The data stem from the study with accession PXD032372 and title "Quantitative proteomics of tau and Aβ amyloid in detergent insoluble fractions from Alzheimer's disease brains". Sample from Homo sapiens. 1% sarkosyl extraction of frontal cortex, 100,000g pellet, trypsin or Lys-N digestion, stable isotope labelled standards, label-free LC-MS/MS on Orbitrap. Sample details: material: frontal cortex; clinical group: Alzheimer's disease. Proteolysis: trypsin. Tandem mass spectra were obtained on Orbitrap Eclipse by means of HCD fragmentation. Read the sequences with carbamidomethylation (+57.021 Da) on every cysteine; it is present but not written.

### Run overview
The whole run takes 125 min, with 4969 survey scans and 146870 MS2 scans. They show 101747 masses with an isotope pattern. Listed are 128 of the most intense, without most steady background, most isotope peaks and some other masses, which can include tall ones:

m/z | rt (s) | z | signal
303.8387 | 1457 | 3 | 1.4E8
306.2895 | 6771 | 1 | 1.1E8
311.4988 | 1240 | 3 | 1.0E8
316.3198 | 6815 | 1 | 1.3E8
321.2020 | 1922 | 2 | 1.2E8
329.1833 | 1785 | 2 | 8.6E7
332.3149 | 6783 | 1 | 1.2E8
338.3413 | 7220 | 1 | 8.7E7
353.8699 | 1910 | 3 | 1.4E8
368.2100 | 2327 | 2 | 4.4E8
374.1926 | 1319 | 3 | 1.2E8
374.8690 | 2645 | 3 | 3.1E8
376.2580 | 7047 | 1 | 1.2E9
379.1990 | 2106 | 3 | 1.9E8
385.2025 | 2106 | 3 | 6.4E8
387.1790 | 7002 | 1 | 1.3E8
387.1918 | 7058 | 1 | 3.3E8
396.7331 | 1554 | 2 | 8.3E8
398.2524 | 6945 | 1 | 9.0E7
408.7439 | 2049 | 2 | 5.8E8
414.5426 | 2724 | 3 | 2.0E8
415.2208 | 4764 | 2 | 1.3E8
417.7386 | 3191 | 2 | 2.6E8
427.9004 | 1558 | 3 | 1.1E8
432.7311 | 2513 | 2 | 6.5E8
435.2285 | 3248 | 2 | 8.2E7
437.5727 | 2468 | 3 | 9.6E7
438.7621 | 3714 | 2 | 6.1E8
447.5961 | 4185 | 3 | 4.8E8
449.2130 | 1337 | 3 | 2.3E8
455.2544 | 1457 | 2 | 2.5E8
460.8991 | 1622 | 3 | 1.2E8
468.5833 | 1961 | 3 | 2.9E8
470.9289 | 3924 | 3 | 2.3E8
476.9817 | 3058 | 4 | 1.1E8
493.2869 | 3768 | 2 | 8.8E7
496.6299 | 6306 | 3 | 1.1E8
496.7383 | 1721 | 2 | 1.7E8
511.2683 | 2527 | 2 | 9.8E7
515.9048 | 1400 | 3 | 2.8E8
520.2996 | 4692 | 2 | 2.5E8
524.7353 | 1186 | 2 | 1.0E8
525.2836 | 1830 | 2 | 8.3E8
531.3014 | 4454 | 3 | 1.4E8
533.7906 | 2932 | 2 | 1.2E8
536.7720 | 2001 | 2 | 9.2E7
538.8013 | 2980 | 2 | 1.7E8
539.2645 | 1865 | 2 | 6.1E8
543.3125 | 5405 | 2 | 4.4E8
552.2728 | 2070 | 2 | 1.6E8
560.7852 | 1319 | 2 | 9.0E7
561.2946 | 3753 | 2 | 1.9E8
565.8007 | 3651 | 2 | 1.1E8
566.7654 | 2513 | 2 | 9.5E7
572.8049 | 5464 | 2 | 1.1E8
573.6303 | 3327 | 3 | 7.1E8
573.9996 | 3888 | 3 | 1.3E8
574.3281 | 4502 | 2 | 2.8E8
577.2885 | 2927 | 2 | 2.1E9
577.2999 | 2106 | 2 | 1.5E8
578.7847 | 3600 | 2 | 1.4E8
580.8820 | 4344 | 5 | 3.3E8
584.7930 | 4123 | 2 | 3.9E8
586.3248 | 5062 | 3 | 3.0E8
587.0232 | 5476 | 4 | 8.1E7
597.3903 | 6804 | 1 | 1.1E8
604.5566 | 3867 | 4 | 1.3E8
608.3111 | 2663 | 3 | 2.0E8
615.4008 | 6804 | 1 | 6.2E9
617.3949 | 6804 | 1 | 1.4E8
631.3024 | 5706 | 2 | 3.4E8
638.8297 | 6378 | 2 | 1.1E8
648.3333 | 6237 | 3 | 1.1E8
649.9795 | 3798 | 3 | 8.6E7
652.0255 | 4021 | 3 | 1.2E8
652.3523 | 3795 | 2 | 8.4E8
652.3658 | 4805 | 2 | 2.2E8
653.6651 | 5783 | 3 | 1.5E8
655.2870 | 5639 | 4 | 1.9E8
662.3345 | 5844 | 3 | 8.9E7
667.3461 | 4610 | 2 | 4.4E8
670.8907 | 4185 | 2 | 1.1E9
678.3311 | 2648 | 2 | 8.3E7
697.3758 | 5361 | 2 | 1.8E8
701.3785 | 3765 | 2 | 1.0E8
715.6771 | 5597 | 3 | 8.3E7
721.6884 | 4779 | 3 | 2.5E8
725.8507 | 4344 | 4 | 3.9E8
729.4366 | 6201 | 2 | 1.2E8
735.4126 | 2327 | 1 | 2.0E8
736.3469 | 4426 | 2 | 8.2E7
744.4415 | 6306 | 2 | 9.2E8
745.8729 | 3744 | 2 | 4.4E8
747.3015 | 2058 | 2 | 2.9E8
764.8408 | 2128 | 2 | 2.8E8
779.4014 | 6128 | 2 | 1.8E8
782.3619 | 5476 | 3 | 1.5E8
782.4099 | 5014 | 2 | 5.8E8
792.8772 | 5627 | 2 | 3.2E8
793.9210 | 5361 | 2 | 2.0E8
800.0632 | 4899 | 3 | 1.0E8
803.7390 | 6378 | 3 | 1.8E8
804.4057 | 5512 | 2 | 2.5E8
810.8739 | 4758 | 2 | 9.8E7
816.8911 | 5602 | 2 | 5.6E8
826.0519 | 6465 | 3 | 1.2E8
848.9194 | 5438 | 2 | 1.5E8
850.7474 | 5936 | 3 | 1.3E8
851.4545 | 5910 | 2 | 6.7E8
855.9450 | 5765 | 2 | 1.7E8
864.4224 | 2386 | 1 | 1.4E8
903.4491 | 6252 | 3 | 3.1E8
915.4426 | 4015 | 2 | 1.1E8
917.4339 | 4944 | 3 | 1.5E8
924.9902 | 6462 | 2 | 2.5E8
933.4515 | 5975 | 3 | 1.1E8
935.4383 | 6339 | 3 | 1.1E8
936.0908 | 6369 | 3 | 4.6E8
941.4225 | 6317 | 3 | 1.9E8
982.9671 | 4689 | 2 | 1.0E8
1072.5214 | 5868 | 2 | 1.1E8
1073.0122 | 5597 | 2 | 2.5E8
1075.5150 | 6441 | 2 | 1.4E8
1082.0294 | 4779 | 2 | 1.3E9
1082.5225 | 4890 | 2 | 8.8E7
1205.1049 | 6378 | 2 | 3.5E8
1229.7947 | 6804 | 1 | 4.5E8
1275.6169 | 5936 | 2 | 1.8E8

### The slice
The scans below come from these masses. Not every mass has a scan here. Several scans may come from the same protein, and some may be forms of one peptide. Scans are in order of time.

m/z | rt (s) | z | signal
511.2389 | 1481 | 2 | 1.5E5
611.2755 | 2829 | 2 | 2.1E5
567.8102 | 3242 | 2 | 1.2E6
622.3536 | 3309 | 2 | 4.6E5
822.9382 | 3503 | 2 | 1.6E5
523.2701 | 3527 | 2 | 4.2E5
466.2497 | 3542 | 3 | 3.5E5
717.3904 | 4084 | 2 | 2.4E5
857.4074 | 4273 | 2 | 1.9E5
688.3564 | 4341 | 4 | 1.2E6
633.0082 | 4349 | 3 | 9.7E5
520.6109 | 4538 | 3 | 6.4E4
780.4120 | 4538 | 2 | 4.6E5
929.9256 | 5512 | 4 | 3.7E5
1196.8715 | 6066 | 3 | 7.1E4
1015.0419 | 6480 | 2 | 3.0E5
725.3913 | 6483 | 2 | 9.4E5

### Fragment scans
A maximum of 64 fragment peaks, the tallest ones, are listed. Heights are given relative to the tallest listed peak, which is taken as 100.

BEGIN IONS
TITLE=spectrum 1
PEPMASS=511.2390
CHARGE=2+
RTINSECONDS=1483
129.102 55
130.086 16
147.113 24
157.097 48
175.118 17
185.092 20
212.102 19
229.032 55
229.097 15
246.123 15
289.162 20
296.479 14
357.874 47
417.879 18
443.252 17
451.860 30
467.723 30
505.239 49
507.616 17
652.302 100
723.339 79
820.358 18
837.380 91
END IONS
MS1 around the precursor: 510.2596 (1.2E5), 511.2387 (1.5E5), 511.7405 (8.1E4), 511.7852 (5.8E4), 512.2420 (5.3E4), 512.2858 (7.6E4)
Ions assigned: y1 at 175.118; y2 at 289.162; y4 at 505.239; y5 at 652.302; y6 at 723.339; y7 at 837.380; y8^2 at 467.723; b2 at 185.092; y7-NH3 at 820.358; a2 at 157.097; int. PN at 212.102
Interpretation: SPNAFSENR
Est. probability: 0.99

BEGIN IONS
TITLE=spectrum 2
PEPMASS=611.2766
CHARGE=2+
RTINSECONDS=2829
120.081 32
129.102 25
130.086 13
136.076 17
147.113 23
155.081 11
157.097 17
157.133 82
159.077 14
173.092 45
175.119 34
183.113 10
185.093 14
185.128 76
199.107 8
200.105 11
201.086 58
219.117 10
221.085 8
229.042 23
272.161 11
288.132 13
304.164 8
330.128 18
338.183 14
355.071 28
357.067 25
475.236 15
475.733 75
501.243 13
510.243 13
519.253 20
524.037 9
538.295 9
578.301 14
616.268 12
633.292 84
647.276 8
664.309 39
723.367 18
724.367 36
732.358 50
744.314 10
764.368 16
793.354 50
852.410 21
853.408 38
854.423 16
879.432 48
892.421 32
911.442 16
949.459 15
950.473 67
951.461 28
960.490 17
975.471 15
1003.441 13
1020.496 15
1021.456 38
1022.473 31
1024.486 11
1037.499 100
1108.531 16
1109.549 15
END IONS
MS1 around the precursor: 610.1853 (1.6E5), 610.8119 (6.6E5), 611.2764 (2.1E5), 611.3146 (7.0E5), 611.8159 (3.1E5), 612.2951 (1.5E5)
Ions assigned: y1 at 175.119; y2 at 338.183; y3 at 501.243; y4 at 664.309; y5 at 793.354; y6 at 892.421; y7 at 1021.456; b2 at 201.086; b3 at 330.128; y4-NH3 at 647.276; y7-H2O at 1003.441; a2 at 173.092; Imm-Y at 136.076
Interpretation: AEEVEYYYR
Est. probability: 0.99
Probable second peptide in the scan: IASPEGQDYLK (2+, m/z 610.81): y1 at 147.113; b2 at 185.128; b3 at 272.161; y6 at 723.367; y7 at 852.410; y8 at 949.459

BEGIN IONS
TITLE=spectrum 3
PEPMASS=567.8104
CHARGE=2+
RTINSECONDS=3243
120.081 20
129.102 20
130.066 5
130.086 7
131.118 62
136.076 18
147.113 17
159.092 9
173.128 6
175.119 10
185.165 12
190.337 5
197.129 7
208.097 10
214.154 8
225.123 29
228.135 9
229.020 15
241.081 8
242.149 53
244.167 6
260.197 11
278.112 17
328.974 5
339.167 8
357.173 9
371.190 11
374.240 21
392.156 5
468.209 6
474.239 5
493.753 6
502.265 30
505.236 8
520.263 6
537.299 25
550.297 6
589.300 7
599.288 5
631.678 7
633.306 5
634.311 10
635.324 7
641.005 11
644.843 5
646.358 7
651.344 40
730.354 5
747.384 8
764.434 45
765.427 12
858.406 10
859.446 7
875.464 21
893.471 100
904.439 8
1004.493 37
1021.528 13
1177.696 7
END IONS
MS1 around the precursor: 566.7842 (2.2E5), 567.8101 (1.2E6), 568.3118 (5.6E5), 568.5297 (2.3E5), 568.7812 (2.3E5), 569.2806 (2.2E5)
Ions assigned: y1 at 147.113; y2 at 260.197; y3 at 374.240; y4 at 537.299; y5 at 651.344; y6 at 764.434; y7 at 893.471; y8 at 1021.528; b2 at 242.149; b3 at 371.190; y1-H2O at 129.102; y1-NH3 at 130.086; y5-NH3 at 634.311; y7-H2O at 875.464; y8-NH3 at 1004.493; y8-H2O^2 at 502.265; b2-NH3 at 225.123; b7-NH3 at 858.406; a2 at 214.154; int. LN at 228.135; int. NY at 278.112; int. ELN-H2O at 339.167; int. ELN at 357.173; int. NYN at 392.156; int. LNYN at 505.236; Imm-Y at 136.076
Interpretation: LQELNYNLK
Est. probability: 0.99

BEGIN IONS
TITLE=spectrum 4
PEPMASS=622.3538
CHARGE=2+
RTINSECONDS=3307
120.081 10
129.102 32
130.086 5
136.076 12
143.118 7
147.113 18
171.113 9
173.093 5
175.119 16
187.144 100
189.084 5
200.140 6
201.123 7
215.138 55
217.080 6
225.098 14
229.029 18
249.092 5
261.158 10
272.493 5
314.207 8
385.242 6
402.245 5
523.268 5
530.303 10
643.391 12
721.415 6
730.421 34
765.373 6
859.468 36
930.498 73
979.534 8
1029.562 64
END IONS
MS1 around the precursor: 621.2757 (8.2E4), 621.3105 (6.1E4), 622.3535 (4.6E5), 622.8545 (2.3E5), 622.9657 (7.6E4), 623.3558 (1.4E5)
Ions assigned: y1 at 175.119; y3 at 402.245; y4 at 530.303; y5 at 643.391; y6 at 730.421; y7 at 859.468; y8 at 930.498; y9 at 1029.562; b2 at 215.138; b3 at 314.207; b4 at 385.242; a2 at 187.144; int. VA-CO at 143.118; int. VA at 171.113; int. SL at 201.123; int. ES at 217.080
Interpretation: TIVAESLQQVR
Est. probability: 0.99

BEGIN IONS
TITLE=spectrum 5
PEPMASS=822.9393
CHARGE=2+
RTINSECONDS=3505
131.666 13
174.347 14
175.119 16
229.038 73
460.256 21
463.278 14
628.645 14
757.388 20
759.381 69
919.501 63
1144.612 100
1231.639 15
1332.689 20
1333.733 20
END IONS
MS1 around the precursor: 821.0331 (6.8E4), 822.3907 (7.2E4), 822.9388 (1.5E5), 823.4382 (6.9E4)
Ions assigned: y1 at 175.119; y9 at 919.501; y9^2 at 460.256; y11 at 1144.612; y12 at 1231.639; y13 at 1332.689
Interpretation: ALQTSPQPPEGPGLPR
Est. probability: 0.90

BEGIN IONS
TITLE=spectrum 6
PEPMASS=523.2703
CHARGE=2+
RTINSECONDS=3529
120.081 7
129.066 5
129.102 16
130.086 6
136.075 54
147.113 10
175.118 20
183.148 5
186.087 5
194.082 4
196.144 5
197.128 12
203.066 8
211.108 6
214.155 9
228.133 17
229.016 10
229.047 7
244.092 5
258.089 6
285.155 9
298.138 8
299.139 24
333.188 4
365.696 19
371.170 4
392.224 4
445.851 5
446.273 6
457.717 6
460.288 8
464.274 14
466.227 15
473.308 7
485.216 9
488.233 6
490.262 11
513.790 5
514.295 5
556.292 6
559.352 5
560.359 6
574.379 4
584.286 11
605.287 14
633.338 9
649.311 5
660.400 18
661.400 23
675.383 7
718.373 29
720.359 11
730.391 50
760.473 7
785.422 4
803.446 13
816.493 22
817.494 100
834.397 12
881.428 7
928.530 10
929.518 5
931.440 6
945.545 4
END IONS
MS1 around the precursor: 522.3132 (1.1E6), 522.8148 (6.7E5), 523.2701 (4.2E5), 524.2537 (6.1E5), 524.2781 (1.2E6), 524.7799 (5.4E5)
Ions assigned: y1 at 147.113; y4 at 473.308; y5 at 633.338; y6 at 730.391; y6^2 at 365.696; b2 at 203.066; y1-H2O at 129.102; y1-NH3 at 130.086; b3-H2O at 298.138
Interpretation: DSIPCLNVK
Est. probability: 0.98
Probable second peptide in the scan: VQGVSLTALR (2+, m/z 522.31): y1 at 175.118; b2 at 228.133; b3 at 285.155; y4 at 460.288; y6 at 660.400; y8 at 816.493

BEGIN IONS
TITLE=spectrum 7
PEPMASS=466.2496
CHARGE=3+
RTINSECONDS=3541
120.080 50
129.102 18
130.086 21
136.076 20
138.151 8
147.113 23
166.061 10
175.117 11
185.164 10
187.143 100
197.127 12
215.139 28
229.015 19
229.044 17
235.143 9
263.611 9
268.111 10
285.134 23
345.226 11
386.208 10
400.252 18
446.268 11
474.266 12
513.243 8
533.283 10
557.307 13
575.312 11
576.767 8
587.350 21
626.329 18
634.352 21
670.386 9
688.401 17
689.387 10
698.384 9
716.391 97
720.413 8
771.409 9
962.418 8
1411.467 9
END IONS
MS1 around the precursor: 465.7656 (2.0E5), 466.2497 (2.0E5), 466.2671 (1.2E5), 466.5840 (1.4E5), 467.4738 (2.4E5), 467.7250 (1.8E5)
Ions assigned: y1 at 147.113; y4 at 400.252; y6 at 634.352; y7 at 771.409; y7^2 at 386.208; b2 at 285.134; b4 at 513.243; b5 at 626.329; y1-H2O at 129.102; y1-NH3 at 130.086; y5-H2O^2 at 235.143; Imm-F at 120.080
Interpretation: FHVELHFSPGVK
Est. probability: 0.99

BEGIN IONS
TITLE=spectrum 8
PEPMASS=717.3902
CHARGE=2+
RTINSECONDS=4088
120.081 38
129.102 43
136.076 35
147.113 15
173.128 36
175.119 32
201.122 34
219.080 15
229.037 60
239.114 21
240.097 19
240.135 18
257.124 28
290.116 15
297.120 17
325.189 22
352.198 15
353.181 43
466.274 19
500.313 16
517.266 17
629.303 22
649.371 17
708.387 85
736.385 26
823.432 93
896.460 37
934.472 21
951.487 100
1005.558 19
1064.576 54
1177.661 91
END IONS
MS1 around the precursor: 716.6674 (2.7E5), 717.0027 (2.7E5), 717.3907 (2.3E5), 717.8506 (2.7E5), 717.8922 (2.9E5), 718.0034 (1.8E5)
Ions assigned: y1 at 175.119; y5 at 649.371; y7 at 823.432; y8 at 951.487; y9 at 1064.576; y10 at 1177.661; b2 at 257.124; y8-NH3 at 934.472; b2-H2O at 239.114; b2-NH3 at 240.097; b3-H2O at 352.198; b3-NH3 at 353.181; precursor-H2O^2 at 708.387; Imm-F at 120.081
Interpretation: QQLIQSSFVVER
Est. probability: 0.99

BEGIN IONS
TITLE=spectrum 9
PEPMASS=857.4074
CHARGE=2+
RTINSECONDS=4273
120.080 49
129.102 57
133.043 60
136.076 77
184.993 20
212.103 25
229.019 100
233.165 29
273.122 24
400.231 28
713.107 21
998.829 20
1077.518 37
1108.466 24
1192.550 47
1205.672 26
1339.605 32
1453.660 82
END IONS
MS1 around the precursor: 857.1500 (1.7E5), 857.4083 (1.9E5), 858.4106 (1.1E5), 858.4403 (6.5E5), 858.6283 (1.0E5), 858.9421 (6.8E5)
Ions assigned: b9 at 1077.518; b10 at 1192.550; b11 at 1339.605; Imm-F at 120.080; Imm-Y at 136.076
Interpretation: KSLAEEQYQDFEAR
Est. probability: 0.60
Next best: anything else [0.40]

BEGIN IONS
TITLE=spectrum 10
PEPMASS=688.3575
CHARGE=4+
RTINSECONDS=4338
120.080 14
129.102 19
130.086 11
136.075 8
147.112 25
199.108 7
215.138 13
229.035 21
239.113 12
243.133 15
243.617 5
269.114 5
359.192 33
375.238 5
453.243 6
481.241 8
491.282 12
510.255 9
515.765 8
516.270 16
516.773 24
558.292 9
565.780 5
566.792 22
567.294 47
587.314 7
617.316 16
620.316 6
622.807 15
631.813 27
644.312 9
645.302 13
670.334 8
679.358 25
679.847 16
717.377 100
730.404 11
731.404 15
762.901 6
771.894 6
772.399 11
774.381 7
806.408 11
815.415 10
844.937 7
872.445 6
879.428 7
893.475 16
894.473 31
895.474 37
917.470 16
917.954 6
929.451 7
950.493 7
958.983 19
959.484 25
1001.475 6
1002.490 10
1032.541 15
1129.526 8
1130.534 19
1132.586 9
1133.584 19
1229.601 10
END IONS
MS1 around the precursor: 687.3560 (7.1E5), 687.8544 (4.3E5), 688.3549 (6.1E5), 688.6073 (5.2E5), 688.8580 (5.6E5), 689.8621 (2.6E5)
Ions assigned: y1 at 147.112; y5 at 491.282; y6 at 620.316; y7 at 717.377; y7^2 at 359.192; b15^2 at 771.894; b16^2 at 815.415; b18^2 at 917.470; y1-H2O at 129.102; y1-NH3 at 130.086; y15-NH3^2 at 774.381; b11-NH3 at 1032.541; b11-NH3^2 at 516.773; b15-H2O^2 at 762.901; b16-H2O^2 at 806.408; b19-H2O^2 at 958.983; b19-NH3^2 at 959.484; Imm-F at 120.080; b15^2 isotope at 772.399
Interpretation: AGTIGQTHLLGHQLDSFGTVPESGSLK
Est. probability: 0.90

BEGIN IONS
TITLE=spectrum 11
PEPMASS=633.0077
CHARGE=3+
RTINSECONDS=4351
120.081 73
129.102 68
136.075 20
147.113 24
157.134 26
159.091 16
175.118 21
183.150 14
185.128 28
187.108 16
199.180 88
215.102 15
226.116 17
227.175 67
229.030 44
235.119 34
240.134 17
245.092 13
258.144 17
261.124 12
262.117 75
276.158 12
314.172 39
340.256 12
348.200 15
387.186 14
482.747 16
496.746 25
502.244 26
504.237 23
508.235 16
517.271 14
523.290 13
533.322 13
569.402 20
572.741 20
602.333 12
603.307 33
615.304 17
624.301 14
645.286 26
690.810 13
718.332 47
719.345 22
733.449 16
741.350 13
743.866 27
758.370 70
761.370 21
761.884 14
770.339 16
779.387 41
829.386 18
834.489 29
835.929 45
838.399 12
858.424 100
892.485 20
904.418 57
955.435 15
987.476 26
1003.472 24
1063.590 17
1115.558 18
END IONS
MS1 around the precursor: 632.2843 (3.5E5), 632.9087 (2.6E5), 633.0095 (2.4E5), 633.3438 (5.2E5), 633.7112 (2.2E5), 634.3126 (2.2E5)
Ions assigned: y1 at 147.113; y2 at 276.158; y7 at 761.370; y8 at 858.424; y9 at 987.476; y10 at 1115.558; y13^2 at 743.866; y14^2 at 779.387; y15^2 at 835.929; y16^2 at 892.485; b2 at 227.175; b3 at 340.256; y1-H2O at 129.102; y2-H2O at 258.144; y3-H2O at 387.186; a2 at 199.180; int. LAE at 314.172
Interpretation: LLLAELEKEPGGEIEEK
Est. probability: 0.99

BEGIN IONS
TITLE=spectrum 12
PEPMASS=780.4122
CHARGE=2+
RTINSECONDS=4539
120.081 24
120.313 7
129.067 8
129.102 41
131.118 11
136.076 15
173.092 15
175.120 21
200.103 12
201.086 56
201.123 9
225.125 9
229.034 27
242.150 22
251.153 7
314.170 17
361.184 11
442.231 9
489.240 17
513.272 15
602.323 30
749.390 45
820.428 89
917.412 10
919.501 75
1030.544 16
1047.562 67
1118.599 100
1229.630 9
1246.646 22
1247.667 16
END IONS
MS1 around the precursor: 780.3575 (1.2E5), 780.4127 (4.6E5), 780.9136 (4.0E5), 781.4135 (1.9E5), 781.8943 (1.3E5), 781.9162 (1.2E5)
Ions assigned: y1 at 175.120; y3 at 361.184; y4 at 489.240; y5 at 602.323; y6 at 749.390; y7 at 820.428; y8 at 919.501; y9 at 1047.562; y10 at 1118.599; y11 at 1246.646; b2 at 201.086; b3 at 314.170; b4 at 442.231; b5 at 513.272; y9-NH3 at 1030.544; y11-NH3 at 1229.630; a2 at 173.092; int. QA at 200.103; int. LQ at 242.150; Imm-F at 120.081
Interpretation: AELQAQVAFLQGER
Est. probability: 0.99

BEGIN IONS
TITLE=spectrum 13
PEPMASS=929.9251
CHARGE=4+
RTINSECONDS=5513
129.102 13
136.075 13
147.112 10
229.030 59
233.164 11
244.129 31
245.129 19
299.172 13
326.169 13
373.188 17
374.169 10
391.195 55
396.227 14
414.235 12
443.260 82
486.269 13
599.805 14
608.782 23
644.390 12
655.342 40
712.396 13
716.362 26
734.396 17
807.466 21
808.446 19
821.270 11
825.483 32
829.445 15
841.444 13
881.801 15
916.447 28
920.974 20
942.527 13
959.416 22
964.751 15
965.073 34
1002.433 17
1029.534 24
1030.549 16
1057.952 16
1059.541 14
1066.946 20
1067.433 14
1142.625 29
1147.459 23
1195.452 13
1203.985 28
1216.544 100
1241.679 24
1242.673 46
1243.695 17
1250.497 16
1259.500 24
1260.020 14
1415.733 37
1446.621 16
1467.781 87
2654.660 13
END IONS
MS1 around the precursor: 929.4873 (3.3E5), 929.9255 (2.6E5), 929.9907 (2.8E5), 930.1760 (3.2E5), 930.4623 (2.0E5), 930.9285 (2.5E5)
Ions assigned: y1 at 147.112; y7 at 841.444; y10^2 at 599.805; y17^2 at 1002.433; y18^2 at 1066.946; y20^2 at 1203.985; y24^2 at 1446.621; y24^3 at 964.751; b5 at 414.235; b8 at 712.396; b9 at 825.483; y1-H2O at 129.102; y18-H2O^2 at 1057.952; y20-NH3^2 at 1195.452; y21-NH3^2 at 1259.500; b5-H2O at 396.227; b9-H2O at 807.466; b9-NH3 at 808.446; int. GSV at 244.129; int. LGQ at 299.172; int. QIPF at 486.269
Interpretation: LGGSVLGQIPFLQNCEDEDSDEDDELDSVQHKK
Est. probability: 0.90

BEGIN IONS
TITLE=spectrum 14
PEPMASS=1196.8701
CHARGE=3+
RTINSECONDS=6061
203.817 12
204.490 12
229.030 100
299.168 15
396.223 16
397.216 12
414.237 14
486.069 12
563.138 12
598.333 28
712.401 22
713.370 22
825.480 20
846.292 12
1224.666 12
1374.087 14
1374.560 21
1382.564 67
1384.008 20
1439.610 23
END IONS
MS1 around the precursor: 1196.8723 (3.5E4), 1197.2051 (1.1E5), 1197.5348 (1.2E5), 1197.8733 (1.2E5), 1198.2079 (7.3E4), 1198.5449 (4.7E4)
Compared with scan 13, this peptide measures about 128.08 Da lighter. Shared peaks include scan 13's b5, b8 and b9. Moved by the same mass, divided by the ion's charge: that scan's y24^2 to 1382.564 (y23^2 here).
Ions assigned: y5 at 598.333; y23^2 at 1382.564; b5 at 414.237; b8 at 712.401; b9 at 825.480; b5-H2O at 396.223
Interpretation: LGGSVLGQIPFLQNCEDEDSDEDDELDSVQHK
Est. probability: 0.60
Next best: anything else [0.40]

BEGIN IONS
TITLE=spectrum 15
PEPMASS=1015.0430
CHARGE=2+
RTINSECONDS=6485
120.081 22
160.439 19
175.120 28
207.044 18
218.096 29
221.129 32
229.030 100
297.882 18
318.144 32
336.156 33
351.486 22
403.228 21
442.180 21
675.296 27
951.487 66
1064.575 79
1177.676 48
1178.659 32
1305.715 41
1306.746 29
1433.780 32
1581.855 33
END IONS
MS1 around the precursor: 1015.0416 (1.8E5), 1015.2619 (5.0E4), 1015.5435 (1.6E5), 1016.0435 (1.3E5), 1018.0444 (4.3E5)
Against scan 8, this peptide measures about 595.31 Da heavier. The peaks in common include that scan's y1, y8, y9 and y10.
Ions assigned: y1 at 175.120; y3 at 403.228; y8 at 951.487; y9 at 1064.575; y10 at 1177.676; y11 at 1305.715; y12 at 1433.780; b3 at 336.156; b3-H2O at 318.144; a2 at 221.129; Imm-F at 120.081
Interpretation: TFSLFQQLIQSSFVVER
Est. probability: 0.99

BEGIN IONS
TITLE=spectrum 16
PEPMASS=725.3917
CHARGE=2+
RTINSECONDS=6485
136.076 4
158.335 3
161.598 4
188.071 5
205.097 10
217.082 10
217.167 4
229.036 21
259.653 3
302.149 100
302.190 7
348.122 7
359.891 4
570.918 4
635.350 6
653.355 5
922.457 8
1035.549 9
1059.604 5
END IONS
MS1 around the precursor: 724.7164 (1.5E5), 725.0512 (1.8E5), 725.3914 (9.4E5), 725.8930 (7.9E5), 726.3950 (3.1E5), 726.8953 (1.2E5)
Ions assigned: y1 at 205.097; y2 at 302.149; b7 at 653.355; b10 at 922.457; b11 at 1035.549; b7-H2O at 635.350
Interpretation: LLGPNASPDGLIPW
Est. probability: 0.90

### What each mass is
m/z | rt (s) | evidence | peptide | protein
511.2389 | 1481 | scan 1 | SPNAFSENR | RAB11FIP2
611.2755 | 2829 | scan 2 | AEEVEYYYR | KLC2
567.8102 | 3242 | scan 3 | LQELNYNLK | STAT1
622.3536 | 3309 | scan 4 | TIVAESLQQVR | STAT1
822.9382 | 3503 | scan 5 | ALQTSPQPPEGPGLPR | PPIP5K1
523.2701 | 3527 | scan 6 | DSIPCLNVK | STXBP5L
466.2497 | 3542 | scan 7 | FHVELHFSPGVK | PPIP5K1
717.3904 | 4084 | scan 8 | QQLIQSSFVVER | STAT1
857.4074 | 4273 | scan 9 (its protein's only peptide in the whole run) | KSLAEEQYQDFEAR (uncertain) | ATP9A, if the peptide is right (rests on one peptide)
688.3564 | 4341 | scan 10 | AGTIGQTHLLGHQLDSFGTVPESGSLK | RAB11FIP2
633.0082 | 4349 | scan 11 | LLLAELEKEPGGEIEEK | PPIP5K1
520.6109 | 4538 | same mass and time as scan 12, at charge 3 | AELQAQVAFLQGER | STRN4
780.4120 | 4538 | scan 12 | AELQAQVAFLQGER | STRN4
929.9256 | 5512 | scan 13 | LGGSVLGQIPFLQNCEDEDSDEDDELDSVQHKK | STRN4
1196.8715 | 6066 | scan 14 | LGGSVLGQIPFLQNCEDEDSDEDDELDSVQHK (uncertain) | STRN4, if the peptide is right
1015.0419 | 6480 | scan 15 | TFSLFQQLIQSSFVVER | STAT1
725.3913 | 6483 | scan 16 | LLGPNASPDGLIPW | STAT1

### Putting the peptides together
- Scans 1 and 10: 2 peptides of Rab11 family-interacting protein 2 (RAB11FIP2, Q7L804). These scans cover residues 243-269 and 388-396 of its 512 residues.
- Scans 3, 4, 8, 15 and 16: 5 peptides of Signal transducer and activator of transcription 1-alpha/beta (STAT1, P42224). These scans cover residues 264-274, 305-321, 351-359 and 526-539 of its 750 residues.
- Scans 5, 7 and 11: 3 peptides of Inositol hexakisphosphate and diphosphoinositol-pentakisphosphate kinase 1 (PPIP5K1, Q6PFW1). These scans cover residues 450-466, 903-914 and 960-975 of its 1433 residues.
- Scans 12 and 13: 2 peptides of Striatin-4 (STRN4, Q9NRL3). These scans cover residues 91-104 and 257-289 of its 753 residues. Scan 14 may belong here too.